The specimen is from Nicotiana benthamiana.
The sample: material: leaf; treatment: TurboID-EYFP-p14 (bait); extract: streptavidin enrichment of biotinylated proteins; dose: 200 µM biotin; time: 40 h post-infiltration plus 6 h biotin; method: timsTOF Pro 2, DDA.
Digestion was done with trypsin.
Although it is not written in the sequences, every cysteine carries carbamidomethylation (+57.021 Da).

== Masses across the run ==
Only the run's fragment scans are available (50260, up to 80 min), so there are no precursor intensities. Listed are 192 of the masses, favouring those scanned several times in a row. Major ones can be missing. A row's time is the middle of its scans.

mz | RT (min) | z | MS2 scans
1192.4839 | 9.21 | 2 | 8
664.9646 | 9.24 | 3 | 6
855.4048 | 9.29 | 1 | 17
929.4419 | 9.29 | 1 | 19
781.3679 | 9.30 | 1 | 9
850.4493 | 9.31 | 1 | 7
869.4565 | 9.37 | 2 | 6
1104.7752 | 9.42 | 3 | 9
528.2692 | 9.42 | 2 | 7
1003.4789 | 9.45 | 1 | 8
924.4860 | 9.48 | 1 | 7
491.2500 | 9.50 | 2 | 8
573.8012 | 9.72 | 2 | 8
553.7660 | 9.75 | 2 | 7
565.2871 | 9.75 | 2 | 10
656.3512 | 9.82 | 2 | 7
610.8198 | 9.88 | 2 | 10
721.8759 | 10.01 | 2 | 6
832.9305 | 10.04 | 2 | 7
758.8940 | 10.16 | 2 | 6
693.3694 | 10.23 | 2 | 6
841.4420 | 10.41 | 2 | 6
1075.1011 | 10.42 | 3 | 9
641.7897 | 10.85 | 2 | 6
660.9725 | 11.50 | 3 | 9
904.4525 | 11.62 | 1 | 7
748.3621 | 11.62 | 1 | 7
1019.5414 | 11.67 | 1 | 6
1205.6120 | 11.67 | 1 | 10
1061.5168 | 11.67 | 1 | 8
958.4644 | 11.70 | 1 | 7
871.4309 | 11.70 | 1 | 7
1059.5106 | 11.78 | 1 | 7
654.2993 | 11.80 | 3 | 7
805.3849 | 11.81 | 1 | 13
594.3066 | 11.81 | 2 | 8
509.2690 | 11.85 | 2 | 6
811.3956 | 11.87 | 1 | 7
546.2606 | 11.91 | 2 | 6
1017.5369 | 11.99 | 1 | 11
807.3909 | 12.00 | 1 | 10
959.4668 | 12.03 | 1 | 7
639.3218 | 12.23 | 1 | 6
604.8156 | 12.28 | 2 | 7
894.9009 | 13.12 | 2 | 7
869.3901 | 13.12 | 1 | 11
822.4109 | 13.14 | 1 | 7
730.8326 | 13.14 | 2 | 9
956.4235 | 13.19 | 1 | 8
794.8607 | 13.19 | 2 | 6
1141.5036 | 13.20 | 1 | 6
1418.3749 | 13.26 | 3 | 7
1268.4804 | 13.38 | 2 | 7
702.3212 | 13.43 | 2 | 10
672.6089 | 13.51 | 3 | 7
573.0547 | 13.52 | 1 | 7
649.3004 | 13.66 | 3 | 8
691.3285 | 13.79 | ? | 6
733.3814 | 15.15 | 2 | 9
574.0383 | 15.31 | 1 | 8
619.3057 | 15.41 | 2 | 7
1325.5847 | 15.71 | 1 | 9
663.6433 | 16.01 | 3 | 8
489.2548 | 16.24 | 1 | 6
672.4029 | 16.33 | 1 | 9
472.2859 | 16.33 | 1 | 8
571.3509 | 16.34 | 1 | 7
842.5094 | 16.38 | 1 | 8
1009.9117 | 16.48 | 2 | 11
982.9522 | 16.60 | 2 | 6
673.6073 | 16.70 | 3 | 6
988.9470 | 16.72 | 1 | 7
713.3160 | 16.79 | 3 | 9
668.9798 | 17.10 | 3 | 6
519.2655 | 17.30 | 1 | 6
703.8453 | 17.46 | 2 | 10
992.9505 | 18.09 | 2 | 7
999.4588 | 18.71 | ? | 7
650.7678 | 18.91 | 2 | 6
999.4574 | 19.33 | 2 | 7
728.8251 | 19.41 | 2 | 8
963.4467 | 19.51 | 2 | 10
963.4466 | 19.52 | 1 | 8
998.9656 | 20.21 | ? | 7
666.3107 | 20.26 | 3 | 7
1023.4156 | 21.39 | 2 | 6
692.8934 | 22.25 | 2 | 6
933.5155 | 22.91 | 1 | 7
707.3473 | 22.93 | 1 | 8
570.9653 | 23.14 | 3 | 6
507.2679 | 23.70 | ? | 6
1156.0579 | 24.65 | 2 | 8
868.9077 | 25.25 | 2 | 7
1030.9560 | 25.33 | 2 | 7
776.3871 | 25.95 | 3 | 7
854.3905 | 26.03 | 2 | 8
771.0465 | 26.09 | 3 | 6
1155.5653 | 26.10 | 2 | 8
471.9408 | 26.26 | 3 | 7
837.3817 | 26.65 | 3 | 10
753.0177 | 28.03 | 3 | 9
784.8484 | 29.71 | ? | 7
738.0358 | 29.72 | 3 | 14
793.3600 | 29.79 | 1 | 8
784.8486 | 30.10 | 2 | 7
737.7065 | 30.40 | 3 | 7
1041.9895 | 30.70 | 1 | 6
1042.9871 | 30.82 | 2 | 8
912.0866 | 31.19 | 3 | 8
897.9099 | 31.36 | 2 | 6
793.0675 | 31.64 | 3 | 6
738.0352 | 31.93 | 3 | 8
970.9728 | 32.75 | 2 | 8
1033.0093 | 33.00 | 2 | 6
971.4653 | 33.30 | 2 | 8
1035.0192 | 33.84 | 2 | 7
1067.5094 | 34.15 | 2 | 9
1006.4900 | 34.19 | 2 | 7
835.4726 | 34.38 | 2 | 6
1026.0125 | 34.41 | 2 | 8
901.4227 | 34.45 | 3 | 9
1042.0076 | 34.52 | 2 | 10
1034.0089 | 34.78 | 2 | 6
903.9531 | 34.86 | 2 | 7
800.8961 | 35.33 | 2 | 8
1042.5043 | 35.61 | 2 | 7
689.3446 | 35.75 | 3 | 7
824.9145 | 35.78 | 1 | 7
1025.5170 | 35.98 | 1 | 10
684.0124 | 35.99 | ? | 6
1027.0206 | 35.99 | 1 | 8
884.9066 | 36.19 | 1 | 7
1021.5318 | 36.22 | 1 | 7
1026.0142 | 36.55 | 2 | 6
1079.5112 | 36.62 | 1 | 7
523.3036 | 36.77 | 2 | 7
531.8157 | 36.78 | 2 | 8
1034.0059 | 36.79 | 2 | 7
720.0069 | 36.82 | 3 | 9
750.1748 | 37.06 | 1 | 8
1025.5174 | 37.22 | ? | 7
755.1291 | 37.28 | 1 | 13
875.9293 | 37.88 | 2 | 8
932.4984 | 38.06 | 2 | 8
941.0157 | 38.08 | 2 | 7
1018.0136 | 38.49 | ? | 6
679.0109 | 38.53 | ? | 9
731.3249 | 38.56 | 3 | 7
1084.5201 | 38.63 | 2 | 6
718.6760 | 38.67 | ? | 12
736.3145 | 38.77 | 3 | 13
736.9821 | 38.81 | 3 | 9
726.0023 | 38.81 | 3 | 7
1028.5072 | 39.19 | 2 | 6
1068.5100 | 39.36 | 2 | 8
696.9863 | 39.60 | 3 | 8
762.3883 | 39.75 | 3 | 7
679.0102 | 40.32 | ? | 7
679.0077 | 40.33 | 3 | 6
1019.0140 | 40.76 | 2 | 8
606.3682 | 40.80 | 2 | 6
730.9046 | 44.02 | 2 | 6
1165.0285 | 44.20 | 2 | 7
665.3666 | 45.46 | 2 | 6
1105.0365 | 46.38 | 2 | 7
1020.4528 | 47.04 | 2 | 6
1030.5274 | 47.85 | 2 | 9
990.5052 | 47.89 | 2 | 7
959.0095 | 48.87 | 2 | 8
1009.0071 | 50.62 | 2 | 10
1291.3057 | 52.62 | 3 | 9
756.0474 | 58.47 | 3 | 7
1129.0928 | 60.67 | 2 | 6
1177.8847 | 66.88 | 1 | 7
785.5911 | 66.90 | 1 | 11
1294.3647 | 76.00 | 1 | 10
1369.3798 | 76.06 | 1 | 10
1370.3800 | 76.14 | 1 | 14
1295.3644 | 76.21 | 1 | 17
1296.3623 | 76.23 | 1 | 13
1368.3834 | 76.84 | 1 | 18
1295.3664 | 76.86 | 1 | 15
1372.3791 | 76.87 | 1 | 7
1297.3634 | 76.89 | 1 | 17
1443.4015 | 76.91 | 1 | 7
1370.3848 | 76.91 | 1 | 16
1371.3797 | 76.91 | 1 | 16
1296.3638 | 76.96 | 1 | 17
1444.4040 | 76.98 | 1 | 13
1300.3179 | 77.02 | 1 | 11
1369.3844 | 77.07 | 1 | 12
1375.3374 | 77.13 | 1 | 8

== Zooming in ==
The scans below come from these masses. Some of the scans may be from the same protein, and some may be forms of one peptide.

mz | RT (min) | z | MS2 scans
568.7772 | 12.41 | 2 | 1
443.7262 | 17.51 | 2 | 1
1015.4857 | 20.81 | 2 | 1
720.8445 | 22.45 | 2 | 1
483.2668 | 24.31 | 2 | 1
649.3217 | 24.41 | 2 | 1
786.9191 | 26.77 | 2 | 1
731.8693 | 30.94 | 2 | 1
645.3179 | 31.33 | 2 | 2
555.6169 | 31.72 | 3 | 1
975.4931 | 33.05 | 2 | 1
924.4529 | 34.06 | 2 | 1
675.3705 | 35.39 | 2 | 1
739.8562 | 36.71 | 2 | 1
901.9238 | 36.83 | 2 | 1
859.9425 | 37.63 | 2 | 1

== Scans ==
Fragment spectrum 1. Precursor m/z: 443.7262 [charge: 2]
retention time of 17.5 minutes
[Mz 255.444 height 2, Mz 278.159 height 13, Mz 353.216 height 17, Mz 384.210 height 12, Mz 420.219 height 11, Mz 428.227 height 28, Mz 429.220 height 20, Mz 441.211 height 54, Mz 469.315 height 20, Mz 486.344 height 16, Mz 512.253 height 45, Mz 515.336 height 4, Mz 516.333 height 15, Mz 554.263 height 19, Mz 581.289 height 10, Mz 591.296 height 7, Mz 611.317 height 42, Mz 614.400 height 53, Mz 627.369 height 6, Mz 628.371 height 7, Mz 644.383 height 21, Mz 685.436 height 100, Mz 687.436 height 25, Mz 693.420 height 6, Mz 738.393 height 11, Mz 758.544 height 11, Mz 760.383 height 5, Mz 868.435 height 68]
Assigned peaks: y3 +YMK = 441.211; y4 +A = 512.253; y5 +V = 611.317; b4-H2O = 428.227; b4-NH3 = 429.220; b5-H2O = 591.296
Rank 1: QFVAYMK - fair
From: Translationally-controlled tumor protein homolog (TCTP, Q9XHL7, Nicotiana tabacum), if the peptide is right

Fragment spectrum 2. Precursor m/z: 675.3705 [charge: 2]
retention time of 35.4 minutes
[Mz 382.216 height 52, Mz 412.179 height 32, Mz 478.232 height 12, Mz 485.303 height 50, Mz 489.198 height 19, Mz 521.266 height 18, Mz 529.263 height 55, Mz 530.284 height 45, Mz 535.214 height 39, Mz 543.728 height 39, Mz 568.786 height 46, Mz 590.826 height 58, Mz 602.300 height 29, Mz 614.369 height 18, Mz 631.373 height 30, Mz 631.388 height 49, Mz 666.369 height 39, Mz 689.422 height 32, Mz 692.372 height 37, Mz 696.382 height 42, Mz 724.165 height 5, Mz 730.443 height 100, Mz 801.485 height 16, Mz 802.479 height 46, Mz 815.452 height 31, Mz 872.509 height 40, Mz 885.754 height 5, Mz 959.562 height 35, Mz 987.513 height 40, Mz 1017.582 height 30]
Assigned peaks: y5 = 631.373; y6 +V = 730.443; y7 +A = 801.485; y8 +A = 872.509; y9 +S = 959.562; b5 = 478.232; y4-NH3 = 485.303; b7-H2O = 602.300; prec-H2O++ = 666.369
Rank 1: LGYGSAAVELLTR - good
From: RNA cytidine acetyltransferase (LOC104248816, A0A1U7YH55, Nicotiana sylvestris)

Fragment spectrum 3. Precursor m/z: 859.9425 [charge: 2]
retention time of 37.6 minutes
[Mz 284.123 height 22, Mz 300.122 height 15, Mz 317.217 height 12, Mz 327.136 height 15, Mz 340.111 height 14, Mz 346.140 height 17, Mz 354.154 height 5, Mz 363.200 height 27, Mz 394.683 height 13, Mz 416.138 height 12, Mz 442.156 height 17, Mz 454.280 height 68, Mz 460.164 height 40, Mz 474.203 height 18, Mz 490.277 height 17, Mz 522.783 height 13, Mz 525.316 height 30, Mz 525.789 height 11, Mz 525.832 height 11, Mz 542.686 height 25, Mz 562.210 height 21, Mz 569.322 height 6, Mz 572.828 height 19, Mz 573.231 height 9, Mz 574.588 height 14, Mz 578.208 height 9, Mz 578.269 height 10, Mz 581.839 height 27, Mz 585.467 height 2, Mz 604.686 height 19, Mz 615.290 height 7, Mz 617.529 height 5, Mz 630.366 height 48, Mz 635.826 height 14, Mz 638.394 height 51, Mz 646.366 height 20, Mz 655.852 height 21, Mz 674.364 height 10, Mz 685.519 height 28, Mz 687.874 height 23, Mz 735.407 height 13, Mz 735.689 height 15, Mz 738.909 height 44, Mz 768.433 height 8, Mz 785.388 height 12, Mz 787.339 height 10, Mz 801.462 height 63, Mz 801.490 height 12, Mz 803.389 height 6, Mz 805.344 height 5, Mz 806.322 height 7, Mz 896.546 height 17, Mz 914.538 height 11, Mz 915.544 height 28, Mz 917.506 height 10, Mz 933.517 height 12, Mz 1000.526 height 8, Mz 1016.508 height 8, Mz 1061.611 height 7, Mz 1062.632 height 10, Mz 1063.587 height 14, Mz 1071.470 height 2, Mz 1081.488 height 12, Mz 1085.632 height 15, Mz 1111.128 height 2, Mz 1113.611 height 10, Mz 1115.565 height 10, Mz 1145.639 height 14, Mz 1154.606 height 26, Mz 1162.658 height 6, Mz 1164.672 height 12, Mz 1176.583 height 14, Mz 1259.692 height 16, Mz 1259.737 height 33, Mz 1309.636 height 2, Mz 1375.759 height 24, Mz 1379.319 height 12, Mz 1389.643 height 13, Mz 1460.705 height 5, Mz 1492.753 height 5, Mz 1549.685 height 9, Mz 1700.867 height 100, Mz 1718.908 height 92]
Assigned peaks: y3 +GLK = 317.217; y4 +H = 454.280; y5 +A = 525.316; y6 +L = 638.394; y7 +Y = 801.462; y8 +L = 914.538; y9 +F = 1061.611; y10 +T = 1162.658; y10++ = 581.839; y11 +P = 1259.737; y11++ = 630.366; y12++ +D = 687.874; b5 = 460.164; b8 +PTF = 805.344; b10 +LY = 1081.488; y10-NH3 = 1145.639; y10-H2O++ = 572.828; b4-H2O = 327.136; b5-H2O = 442.156; b8-H2O = 787.339; int(PTFLYL) = 735.407
Rank 1: DGATDPTFLYLAHGLK - firm
From: Translationally-controlled tumor protein homolog (TCTP, Q9XHL7, Nicotiana tabacum)

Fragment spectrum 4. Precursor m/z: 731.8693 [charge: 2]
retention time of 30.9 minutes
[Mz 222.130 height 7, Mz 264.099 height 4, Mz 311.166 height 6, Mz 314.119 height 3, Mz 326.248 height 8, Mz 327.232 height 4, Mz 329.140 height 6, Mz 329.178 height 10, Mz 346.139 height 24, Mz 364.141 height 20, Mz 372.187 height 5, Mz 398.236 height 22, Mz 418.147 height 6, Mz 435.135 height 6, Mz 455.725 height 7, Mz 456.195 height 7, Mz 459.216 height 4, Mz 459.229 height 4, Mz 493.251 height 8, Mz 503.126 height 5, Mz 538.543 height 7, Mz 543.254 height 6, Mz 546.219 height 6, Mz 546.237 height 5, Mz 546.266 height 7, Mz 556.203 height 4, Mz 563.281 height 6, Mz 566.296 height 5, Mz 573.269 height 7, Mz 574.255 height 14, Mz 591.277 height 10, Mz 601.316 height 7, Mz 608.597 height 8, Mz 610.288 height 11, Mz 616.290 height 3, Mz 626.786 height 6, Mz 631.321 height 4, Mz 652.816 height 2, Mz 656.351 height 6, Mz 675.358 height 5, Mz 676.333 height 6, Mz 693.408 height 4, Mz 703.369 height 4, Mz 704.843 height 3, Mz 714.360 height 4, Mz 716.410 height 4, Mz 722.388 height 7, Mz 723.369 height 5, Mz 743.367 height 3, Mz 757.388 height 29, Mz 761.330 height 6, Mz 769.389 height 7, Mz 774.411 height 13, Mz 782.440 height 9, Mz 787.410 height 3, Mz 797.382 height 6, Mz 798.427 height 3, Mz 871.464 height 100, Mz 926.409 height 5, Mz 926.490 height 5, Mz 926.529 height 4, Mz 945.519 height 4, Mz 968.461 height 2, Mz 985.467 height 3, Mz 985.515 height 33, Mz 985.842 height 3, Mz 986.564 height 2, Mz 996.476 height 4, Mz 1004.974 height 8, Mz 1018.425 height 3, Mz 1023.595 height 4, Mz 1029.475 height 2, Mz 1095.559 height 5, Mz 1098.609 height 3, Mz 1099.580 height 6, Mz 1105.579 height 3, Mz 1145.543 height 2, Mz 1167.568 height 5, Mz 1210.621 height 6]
Assigned peaks: y4 = 398.236; y6 +NY = 675.358; y7 +V = 774.411; y8 +P = 871.464; y9 +N = 985.515; y9++ = 493.251; y10 +L = 1098.609; b5 = 591.277; b7 +PV = 787.410; y7-NH3 = 757.388; b3-H2O = 346.139; b4-H2O = 459.229; b5-H2O = 573.269; b5-NH3 = 574.255; b7-H2O = 769.389; a5 = 563.281
Rank 1: DFTLNPVNYPGPK picked at isotope +1 - firm
From: Alpha-xylosidase 1-like (LOC104245254, A0A1U7YB13, Nicotiana sylvestris)

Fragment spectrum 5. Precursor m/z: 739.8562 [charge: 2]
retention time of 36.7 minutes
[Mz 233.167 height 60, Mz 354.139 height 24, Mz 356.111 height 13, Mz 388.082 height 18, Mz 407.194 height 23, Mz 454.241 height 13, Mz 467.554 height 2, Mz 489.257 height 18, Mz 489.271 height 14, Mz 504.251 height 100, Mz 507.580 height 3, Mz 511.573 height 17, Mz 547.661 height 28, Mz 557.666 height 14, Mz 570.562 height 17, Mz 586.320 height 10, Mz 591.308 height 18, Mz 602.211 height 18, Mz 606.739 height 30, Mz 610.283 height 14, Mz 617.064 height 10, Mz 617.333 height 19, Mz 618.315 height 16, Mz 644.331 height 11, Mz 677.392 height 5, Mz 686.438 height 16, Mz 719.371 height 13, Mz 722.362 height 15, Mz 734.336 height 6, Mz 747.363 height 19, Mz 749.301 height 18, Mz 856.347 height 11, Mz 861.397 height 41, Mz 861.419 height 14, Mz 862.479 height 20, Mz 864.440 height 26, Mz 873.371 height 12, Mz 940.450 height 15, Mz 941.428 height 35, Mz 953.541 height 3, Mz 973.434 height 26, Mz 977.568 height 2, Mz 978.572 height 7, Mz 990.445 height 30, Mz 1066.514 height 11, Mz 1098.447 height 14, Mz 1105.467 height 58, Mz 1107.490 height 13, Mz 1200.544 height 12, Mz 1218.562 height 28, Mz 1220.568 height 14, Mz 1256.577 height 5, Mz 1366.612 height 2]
Assigned peaks: y3 +EMK = 407.194; y4 +P = 504.251; y5 +L = 617.333; y7 +DE = 861.397; y8 +E = 990.445; y9 +D = 1105.467; y10 +L = 1218.562; b4 = 489.271; b5 +E = 618.315; y8-NH3 = 973.434; y10-H2O = 1200.544; a2 = 233.167
Rank 1: LFLDEDELPEMK - firm
From: Alpha-xylosidase 1-like (LOC104245254, A0A1U7YB13, Nicotiana sylvestris)

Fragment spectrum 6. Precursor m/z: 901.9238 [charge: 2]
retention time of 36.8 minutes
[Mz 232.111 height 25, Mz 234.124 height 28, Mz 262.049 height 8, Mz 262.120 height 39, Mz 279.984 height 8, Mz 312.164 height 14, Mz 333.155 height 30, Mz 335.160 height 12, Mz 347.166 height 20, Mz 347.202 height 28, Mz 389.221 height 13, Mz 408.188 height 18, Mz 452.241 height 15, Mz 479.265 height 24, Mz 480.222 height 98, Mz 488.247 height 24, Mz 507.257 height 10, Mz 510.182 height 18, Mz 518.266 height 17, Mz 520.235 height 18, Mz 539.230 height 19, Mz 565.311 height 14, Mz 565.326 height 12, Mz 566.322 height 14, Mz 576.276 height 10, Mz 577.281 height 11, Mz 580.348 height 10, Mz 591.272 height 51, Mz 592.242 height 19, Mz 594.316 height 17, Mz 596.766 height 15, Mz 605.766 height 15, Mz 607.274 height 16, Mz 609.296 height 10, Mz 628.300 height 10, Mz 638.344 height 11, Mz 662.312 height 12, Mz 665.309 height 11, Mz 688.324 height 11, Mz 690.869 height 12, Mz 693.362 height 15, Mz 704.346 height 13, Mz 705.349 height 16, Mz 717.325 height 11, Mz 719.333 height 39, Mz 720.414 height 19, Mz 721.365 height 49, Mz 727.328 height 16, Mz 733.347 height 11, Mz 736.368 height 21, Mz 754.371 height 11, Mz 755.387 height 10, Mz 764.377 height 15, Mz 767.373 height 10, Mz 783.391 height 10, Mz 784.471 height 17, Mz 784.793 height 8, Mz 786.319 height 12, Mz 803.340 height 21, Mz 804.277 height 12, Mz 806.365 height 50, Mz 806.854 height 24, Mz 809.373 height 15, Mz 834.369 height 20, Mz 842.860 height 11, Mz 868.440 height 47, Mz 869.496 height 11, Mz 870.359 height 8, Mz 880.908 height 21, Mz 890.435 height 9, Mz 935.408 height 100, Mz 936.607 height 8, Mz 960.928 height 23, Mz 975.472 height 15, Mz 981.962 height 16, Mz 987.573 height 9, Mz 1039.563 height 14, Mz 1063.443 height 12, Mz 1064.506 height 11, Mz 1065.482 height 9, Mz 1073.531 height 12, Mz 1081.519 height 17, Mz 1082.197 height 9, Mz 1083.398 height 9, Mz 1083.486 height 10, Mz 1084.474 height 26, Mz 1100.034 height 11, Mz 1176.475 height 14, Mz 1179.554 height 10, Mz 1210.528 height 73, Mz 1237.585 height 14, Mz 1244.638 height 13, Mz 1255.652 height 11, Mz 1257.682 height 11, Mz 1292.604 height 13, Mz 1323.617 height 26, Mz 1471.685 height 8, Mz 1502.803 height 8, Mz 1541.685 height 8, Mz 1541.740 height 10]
Assigned peaks: y3 +ATR = 347.202; y5 +ED = 591.272; y6 +Q = 719.333; y7 +S = 806.365; y8 +E = 935.408; y10 +QF = 1210.528; y10++ = 605.766; y11 +I = 1323.617; y11++ = 662.312; y13 +AF = 1541.740; b2 +NF = 262.120; b3 +A = 333.155; b4 +F = 480.222; b6 +IQ = 721.365; b7 +F = 868.440; y10-H2O++ = 596.766; y12-NH3++ = 727.328; b5-NH3 = 576.276; b6-NH3 = 704.346; a2 = 234.124; int(FIQ) = 389.221; int(FAFI) = 479.265
Rank 1: NFAFIQFESQEDATR - firm
From: Serine/arginine-rich splicing factor RS31-like isoform X1 (LOC104243504, A0A1U7YCM9, Nicotiana sylvestris)

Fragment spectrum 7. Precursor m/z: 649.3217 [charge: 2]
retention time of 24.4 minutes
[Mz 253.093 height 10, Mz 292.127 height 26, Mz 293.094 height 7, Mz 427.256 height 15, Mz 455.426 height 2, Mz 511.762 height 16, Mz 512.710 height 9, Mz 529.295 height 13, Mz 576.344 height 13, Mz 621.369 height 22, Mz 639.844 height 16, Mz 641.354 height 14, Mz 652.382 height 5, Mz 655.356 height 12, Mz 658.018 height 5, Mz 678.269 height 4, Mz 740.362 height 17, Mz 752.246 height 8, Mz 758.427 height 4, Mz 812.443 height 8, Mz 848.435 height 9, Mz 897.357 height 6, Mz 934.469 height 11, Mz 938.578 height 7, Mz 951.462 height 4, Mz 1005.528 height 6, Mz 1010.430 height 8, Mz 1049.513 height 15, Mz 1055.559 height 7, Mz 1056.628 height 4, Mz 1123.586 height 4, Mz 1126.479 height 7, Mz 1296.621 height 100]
Assigned peaks: y5 = 621.369; y6 +H = 758.427; b8 = 897.357; b9 +I = 1010.430
Rank 1: GGYFDHYGIIR - good
From: a variant or close relative of Glucose-6-phosphate 1-dehydrogenase (LOC104231008, A0A1U7WQM0, Nicotiana sylvestris)

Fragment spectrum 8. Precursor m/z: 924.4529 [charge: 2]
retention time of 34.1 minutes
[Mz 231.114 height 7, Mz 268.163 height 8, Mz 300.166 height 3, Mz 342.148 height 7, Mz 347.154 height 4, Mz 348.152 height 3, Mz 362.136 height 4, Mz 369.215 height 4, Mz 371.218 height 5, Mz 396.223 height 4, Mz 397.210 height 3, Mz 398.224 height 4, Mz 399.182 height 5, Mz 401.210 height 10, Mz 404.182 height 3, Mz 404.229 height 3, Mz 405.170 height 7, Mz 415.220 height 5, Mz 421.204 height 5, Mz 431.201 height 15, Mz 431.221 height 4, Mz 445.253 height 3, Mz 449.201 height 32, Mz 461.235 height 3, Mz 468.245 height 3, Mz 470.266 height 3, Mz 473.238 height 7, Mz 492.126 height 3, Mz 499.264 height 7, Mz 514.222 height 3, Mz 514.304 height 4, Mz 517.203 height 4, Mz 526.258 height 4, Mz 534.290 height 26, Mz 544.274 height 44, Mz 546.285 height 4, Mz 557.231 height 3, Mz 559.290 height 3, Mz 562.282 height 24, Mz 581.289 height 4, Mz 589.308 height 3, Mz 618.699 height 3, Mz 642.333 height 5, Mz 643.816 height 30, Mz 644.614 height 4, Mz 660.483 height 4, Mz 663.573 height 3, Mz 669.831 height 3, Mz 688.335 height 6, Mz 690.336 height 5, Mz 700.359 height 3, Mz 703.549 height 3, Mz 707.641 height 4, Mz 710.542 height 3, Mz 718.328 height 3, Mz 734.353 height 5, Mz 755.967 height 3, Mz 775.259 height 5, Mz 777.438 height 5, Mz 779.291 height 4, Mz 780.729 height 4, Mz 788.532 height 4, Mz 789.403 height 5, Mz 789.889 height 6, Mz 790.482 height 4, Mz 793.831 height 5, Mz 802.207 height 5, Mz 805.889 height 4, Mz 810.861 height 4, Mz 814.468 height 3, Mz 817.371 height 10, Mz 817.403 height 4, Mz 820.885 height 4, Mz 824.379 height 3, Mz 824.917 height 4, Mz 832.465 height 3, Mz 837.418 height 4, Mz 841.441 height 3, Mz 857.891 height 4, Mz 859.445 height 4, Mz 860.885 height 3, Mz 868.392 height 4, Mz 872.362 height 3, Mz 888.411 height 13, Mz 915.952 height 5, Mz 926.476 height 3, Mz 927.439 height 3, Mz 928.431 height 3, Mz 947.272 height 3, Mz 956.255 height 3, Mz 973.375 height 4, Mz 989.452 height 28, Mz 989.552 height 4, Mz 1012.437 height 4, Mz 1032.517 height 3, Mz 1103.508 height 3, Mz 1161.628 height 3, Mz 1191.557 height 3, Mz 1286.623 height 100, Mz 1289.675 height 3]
Assigned peaks: y3 +PER = 401.210; y5 +SA = 559.290; y6 +E = 688.335; y7 +E = 817.371; y8 +A = 888.411; y9 +T = 989.452; y12 +PSI = 1286.623; y12++ = 643.816; y13++ +L = 700.359; b3 +AEF = 348.152; b4 +T = 449.201; b5 +L = 562.282; b8 +PSI = 859.445; b4-H2O = 431.201; b5-H2O = 544.274; b8-H2O = 841.441; a5 = 534.290; prec-NH3++ = 915.952; int(ITAE) = 415.220
Rank 1: AEFTLPSITAEESAPER - firm
From: AP-1 complex subunit mu-2-like (LOC104224699, A0A1U7WBS5, Nicotiana sylvestris)

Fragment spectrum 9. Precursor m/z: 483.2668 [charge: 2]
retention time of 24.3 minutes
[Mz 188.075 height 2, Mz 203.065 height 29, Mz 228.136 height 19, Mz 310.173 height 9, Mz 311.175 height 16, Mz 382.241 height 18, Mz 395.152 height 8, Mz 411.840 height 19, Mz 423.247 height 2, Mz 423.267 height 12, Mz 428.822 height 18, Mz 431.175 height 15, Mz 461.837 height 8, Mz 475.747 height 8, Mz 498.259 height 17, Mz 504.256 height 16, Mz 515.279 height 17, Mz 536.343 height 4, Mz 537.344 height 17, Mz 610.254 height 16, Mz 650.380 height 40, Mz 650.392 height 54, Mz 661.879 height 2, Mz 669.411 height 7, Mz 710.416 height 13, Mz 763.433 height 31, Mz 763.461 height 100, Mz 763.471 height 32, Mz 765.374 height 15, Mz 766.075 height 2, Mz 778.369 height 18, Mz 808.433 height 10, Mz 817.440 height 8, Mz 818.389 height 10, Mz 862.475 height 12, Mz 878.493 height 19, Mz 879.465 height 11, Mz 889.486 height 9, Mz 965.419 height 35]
Assigned peaks: y2 +YK = 310.173; y3 +L = 423.267; y4 +L = 536.343; y5 +N = 650.392; y6 +L = 763.471; y6++ = 382.241; y7 +D = 878.493; b2 +SD = 203.065
Rank 1: SDLNLLYK - firm
From: Glucose-6-phosphate 1-dehydrogenase (LOC104231008, A0A1U7WQM0, Nicotiana sylvestris)

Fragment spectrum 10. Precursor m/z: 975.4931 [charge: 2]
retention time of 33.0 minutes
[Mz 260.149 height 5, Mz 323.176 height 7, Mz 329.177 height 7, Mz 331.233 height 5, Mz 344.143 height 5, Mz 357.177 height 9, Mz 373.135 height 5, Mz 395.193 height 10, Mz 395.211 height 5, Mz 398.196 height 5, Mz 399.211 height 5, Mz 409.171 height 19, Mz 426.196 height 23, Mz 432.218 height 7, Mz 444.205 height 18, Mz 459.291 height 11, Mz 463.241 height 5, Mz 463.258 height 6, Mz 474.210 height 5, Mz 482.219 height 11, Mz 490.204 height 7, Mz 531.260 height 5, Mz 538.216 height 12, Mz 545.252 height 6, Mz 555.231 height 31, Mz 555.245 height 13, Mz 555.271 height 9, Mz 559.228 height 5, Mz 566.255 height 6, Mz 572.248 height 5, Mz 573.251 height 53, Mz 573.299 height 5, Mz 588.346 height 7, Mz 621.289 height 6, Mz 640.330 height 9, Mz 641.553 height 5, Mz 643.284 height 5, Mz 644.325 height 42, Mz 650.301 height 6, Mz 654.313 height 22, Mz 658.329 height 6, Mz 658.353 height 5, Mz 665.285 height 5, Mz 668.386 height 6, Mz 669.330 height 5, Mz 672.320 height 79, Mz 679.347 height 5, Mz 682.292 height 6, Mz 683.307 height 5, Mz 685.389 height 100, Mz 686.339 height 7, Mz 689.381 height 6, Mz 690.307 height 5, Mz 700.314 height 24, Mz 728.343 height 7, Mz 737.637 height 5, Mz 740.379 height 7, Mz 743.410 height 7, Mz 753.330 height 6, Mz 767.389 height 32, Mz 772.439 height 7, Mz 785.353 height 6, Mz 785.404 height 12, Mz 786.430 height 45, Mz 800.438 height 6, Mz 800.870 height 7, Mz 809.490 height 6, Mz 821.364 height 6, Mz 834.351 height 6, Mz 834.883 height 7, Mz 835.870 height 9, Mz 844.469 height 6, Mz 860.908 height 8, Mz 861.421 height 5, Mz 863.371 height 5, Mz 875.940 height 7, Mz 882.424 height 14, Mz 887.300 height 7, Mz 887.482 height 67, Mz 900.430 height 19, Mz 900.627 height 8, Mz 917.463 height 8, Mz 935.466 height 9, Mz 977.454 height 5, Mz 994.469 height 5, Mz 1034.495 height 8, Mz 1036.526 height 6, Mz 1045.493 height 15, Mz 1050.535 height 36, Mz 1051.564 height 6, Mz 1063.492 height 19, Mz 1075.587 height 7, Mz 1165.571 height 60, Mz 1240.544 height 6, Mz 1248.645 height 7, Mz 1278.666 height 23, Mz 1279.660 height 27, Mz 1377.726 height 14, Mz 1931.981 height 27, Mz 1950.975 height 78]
Assigned peaks: y3 +ALK = 331.233; y5 +GA = 459.291; y7 +PE = 685.389; y8 +T = 786.430; y9 +T = 887.482; y10 +Y = 1050.535; y11 +D = 1165.571; y12 +L = 1278.666; y13 +V = 1377.726; b4 = 329.177; b5 +D = 444.205; b6 +E = 573.251; b7 +V = 672.320; b8 +L = 785.404; b9 +D = 900.430; b10 +Y = 1063.492; b5-H2O = 426.196; b6-H2O = 555.245; b7-H2O = 654.313; b8-H2O = 767.389; b9-H2O = 882.424; b10-H2O = 1045.493; a6 = 545.252; a7 = 644.325; int(DEV) = 344.143; int(LGAD) = 357.177; int(GADE) = 373.135; y12 iso1 = 1279.660
Rank 1: SLGADEVLDYTTPEGAALK - firm
From: LOW QUALITY PROTEIN: chloroplast envelope quinone oxidoreductase homolog (LOC107815294, A0A1S4C563, Nicotiana tabacum)

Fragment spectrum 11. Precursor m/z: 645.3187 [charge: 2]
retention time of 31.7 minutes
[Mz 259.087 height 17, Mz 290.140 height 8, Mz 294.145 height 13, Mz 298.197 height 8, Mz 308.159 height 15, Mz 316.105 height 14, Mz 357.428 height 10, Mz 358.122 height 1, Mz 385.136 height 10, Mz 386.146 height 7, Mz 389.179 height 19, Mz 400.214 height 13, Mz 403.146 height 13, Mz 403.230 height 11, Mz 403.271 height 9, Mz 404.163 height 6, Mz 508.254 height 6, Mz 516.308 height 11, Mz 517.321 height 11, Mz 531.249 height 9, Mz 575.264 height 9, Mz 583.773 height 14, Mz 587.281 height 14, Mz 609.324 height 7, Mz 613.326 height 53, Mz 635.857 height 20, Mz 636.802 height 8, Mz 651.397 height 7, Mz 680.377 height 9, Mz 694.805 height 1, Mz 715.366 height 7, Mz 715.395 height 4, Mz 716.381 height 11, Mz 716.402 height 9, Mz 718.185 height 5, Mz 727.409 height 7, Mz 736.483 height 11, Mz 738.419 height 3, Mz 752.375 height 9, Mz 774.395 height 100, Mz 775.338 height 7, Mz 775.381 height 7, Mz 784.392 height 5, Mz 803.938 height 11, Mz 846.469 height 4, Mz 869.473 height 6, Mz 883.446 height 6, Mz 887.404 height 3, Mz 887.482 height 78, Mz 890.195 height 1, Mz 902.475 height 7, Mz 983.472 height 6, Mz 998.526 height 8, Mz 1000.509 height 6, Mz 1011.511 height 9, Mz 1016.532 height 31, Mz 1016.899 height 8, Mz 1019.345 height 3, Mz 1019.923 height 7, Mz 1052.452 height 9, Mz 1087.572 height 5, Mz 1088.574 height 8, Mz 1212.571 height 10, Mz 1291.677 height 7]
Assigned peaks: y3 +LDR = 403.230; y4 +L = 516.308; y6 +EE = 774.395; y7 +I = 887.482; y8 +E = 1016.532; y9 +A = 1087.572; b4 = 403.146; b8 = 887.404; y7-H2O = 869.473; y8-H2O = 998.526; b4-H2O = 385.136; prec-NH3++ = 636.802
Rank 1: SDAEIEELLDR - firm
From: Uncharacterized protein LOC107793918 isoform X1 (LOC107793918, A0AC58T8K2, Nicotiana tabacum)

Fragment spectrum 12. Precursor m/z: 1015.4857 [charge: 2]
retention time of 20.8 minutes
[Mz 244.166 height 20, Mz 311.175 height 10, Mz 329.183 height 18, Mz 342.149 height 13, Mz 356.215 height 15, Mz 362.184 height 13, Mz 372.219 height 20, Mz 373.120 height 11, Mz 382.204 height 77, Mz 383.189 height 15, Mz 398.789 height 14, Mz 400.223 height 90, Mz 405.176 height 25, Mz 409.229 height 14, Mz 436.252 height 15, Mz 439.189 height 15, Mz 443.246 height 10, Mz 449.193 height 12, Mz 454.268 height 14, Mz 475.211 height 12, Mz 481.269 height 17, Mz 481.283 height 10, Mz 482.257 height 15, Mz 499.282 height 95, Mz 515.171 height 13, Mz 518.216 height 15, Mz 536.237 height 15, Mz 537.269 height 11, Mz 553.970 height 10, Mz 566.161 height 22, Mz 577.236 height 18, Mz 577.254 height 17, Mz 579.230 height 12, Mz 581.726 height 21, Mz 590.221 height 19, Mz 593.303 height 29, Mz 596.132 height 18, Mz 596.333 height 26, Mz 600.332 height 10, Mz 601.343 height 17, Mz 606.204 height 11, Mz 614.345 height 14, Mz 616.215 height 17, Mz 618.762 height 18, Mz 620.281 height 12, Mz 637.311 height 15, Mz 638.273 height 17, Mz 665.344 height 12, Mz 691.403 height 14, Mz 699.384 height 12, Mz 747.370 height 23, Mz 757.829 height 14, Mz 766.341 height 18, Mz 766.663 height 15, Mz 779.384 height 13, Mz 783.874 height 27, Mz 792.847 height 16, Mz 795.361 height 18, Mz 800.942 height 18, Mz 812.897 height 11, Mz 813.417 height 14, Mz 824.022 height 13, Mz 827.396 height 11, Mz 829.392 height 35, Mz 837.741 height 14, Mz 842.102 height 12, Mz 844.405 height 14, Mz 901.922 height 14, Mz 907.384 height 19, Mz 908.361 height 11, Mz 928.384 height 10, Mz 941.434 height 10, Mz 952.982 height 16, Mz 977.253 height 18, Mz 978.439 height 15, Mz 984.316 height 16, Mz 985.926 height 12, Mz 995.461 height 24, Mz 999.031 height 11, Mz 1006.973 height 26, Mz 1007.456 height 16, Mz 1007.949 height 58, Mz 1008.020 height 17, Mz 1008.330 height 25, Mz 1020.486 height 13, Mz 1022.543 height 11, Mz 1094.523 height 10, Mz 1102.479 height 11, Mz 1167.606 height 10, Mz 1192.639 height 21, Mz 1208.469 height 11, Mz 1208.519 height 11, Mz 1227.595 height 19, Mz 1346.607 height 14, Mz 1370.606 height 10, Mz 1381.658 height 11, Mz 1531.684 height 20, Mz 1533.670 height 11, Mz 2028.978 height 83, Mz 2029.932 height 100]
Assigned peaks: y5 = 577.254; y7 +GL = 747.370; y14 = 1531.684; y14++ = 766.341; y17++ +TAV = 901.922; b3 +NIT = 329.183; b4 +A = 400.223; b5 +V = 499.282; b6 +P = 596.333; y14-NH3++ = 757.829; b3-H2O = 311.175; b4-H2O = 382.204; b4-NH3 = 383.189; b5-H2O = 481.283; b5-NH3 = 482.257; prec-NH3++ = 1006.973
Rank 1: NITAVPVQEDSEGLSEGER - good
From: RNA cytidine acetyltransferase (LOC104248816, A0A1U7YH55, Nicotiana sylvestris)

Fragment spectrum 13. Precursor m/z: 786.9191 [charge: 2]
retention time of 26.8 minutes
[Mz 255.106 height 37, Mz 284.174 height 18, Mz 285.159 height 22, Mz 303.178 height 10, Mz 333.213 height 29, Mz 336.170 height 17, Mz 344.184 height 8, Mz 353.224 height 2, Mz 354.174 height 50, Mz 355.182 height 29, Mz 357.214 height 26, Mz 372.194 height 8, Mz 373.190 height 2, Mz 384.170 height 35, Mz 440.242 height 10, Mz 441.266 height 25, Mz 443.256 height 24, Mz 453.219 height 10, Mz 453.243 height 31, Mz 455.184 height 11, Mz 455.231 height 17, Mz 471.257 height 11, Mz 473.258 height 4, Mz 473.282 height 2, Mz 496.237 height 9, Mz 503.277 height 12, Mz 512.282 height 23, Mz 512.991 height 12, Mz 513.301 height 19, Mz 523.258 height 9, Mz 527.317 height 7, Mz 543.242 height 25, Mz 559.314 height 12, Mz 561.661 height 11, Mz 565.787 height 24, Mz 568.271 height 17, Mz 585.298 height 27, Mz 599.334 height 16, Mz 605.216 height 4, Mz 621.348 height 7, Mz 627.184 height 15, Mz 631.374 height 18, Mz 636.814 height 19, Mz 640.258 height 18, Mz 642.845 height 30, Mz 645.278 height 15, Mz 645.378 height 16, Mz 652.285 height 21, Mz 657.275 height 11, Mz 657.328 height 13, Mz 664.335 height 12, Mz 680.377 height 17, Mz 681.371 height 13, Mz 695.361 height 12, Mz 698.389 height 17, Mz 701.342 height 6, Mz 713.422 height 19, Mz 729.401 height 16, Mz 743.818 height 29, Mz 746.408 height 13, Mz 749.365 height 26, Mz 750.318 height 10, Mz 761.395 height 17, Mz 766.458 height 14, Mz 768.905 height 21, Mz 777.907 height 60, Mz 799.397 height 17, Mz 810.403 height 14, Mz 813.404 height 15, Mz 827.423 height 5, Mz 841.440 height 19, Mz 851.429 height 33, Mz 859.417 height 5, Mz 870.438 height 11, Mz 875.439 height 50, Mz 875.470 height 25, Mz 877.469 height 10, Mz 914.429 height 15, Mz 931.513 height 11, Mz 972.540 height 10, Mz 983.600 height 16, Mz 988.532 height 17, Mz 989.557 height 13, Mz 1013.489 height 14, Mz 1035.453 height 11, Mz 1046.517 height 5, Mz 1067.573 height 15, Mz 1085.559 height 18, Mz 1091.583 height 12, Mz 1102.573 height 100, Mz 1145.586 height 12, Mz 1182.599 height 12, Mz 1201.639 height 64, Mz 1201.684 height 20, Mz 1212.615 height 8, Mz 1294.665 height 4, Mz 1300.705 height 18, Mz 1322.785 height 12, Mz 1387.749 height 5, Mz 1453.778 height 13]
Assigned peaks: y3 +VSK = 333.213; y6 +ANL = 631.374; y7 +D = 746.408; y8 +E = 875.439; y9 +L = 988.532; y10 +N = 1102.573; y11 +V = 1201.639; y12 +V = 1300.705; y13 +S = 1387.749; b4 = 372.194; b5 +V = 471.257; b6 +N = 585.298; b7 +L = 698.389; b8 +E = 827.423; b10 +DA = 1013.489; y10-NH3 = 1085.559; b3-H2O = 255.106; b4-H2O = 354.174; b5-H2O = 453.243; b6-NH3 = 568.271; b7-H2O = 680.377; b8-NH3 = 810.403; prec-H2O++ = 777.907; int(ASVV) = 357.214
Rank 1: NASVVNLEDANLVSK - firm
From: Uncharacterized protein LOC107793918 isoform X1 (LOC107793918, A0AC58T8K2, Nicotiana tabacum)

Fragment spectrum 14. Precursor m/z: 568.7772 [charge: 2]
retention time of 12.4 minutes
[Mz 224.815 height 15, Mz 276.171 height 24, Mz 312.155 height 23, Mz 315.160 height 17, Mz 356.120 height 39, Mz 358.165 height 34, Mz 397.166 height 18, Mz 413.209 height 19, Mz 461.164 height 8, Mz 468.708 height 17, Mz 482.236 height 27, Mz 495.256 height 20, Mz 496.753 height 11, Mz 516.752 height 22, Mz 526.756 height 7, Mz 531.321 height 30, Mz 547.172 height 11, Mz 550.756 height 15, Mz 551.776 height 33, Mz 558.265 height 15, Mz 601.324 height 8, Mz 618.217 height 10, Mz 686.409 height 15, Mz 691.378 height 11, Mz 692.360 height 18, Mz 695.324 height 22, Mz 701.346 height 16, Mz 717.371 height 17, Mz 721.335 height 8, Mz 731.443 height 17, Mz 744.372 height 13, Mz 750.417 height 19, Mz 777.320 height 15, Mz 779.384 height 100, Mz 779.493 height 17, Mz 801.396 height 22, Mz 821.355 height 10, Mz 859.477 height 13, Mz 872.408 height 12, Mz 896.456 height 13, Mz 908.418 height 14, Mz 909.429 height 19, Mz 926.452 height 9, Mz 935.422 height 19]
Assigned peaks: y2 +TR = 276.171; y6 = 692.360; y7 +S = 779.384; y8 +E = 908.418; b3 +DLE = 358.165
Rank 1: DLESSSELTR - good
From: Glucose-6-phosphate 1-dehydrogenase (LOC104231008, A0A1U7WQM0, Nicotiana sylvestris)

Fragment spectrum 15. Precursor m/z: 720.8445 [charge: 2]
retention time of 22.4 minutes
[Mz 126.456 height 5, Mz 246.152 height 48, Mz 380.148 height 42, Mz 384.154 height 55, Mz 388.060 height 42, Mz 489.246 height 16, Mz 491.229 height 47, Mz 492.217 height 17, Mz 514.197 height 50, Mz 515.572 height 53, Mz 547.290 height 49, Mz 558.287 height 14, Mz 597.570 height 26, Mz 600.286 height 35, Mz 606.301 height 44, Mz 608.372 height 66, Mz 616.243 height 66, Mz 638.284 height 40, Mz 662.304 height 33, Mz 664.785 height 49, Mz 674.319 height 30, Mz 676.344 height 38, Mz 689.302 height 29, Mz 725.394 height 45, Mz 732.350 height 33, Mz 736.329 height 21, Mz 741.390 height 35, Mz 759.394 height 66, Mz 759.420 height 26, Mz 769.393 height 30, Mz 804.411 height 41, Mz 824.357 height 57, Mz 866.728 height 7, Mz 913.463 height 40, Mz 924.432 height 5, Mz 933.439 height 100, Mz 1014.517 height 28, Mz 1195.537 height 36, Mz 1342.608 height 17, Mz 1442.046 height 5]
Assigned peaks: y2 +AR = 246.152; y4 +MD = 492.217; y6 +AL = 676.344; y7 +Q = 804.411; y8 +E = 933.439; b11 = 1195.537; y12-H2O++ = 662.304
Rank 1: VSASYEQALMDAR - good
From: General negative regulator of transcription subunit 3 isoform X1 (LOC104238492, A0A1U7XGF6, Nicotiana sylvestris)

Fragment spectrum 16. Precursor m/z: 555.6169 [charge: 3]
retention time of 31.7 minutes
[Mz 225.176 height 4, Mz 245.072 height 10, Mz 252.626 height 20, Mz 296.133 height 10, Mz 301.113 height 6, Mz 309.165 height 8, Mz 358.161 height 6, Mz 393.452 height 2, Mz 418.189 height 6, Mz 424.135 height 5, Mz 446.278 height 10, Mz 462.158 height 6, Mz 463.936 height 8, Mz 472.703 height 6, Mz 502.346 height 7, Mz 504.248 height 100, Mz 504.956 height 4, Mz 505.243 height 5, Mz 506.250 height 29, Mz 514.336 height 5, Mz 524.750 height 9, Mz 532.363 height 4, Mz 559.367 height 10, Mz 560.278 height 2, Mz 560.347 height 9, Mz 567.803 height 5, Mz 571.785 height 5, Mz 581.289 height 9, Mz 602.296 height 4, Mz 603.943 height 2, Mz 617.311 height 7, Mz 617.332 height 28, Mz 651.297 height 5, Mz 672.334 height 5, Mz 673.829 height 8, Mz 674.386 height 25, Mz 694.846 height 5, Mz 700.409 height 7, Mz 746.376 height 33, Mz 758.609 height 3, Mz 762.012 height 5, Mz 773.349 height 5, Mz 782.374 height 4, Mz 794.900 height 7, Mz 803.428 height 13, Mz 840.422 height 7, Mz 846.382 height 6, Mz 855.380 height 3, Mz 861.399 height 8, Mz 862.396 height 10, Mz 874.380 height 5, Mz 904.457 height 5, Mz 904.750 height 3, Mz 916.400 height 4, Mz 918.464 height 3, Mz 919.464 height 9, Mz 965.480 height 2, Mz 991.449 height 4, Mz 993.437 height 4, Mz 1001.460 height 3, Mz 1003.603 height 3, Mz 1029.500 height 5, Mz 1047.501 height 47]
Assigned peaks: y4 = 504.248; y4++ = 252.626; y5 +L = 617.332; y5++ = 309.165; y6 +E = 746.376; y7 +D = 861.399; b4 = 446.278; b5 +L = 559.367; b6 +D = 674.386; b7 +E = 803.428; b8 +D = 918.464; b9 +E = 1047.501; y13-H2O++ = 794.900; b9-H2O = 1029.500; b10-H2O++ = 571.785; int(LDE) = 358.161; y7 iso1 = 862.396; b8 iso1 = 919.464
Rank 1: GKLFLDEDELPEMK picked at isotope +1 - firm
From: Alpha-xylosidase 1-like (LOC104245254, A0A1U7YB13, Nicotiana sylvestris)

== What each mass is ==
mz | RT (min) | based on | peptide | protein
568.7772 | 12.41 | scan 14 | DLESSSELTR | Glucose-6-phosphate 1-dehydrogenase (A0A1U7WQM0)
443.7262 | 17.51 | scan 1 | QFVAYMK (uncertain) | TCTP, if the peptide is right
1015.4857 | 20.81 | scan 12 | NITAVPVQEDSEGLSEGER | RNA cytidine acetyltransferase (A0A1U7YH55)
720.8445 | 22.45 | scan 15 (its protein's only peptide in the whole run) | VSASYEQALMDAR | General negative regulator of transcription subunit 3 isoform X1 (A0A1U7XGF6) (rests on one peptide)
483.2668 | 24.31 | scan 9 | SDLNLLYK | Glucose-6-phosphate 1-dehydrogenase (A0A1U7WQM0)
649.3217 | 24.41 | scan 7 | GGYFDHYGIIR | a variant or close relative of Glucose-6-phosphate 1-dehydrogenase (A0A1U7WQM0)
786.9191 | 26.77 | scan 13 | NASVVNLEDANLVSK | Uncharacterized protein LOC107793918 isoform X1 (A0AC58T8K2)
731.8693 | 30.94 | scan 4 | DFTLNPVNYPGPK picked at isotope +1 | Alpha-xylosidase 1-like (A0A1U7YB13)
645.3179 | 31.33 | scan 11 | SDAEIEELLDR | Uncharacterized protein LOC107793918 isoform X1 (A0AC58T8K2)
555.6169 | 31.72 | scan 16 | GKLFLDEDELPEMK picked at isotope +1 | Alpha-xylosidase 1-like (A0A1U7YB13)
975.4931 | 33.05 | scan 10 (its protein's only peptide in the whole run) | SLGADEVLDYTTPEGAALK | LOW QUALITY PROTEIN: chloroplast envelope quinone oxidoreductase homolog (A0A1S4C563) (rests on one peptide)
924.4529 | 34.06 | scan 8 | AEFTLPSITAEESAPER | AP-1 complex subunit mu-2-like (A0A1U7WBS5)
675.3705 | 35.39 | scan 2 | LGYGSAAVELLTR | RNA cytidine acetyltransferase (A0A1U7YH55)
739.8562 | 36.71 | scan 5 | LFLDEDELPEMK | Alpha-xylosidase 1-like (A0A1U7YB13)
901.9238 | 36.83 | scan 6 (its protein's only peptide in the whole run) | NFAFIQFESQEDATR | Serine/arginine-rich splicing factor RS31-like isoform X1 (A0A1U7YCM9) (rests on one peptide)
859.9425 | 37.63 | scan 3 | DGATDPTFLYLAHGLK | TCTP

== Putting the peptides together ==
- Scans 2 and 12: 2 peptides of RNA cytidine acetyltransferase (LOC104248816, A0A1U7YH55, Nicotiana sylvestris). These scans cover residues 214-232 and 627-639 of its 1030 residues.
- Scans 4, 5 and 16: 3 peptides of Alpha-xylosidase 1-like (LOC104245254, A0A1U7YB13, Nicotiana sylvestris). These scans cover residues 349-361 and 801-814 of its 931 residues.
- Scans 7, 9 and 14: 3 peptides of Glucose-6-phosphate 1-dehydrogenase (LOC104231008, A0A1U7WQM0, Nicotiana sylvestris) or of its close relatives.
- Scans 11 and 13: 2 peptides of Uncharacterized protein LOC107793918 isoform X1 (LOC107793918, A0AC58T8K2, Nicotiana tabacum). These scans cover residues 22-32 and 275-289 of its 1810 residues.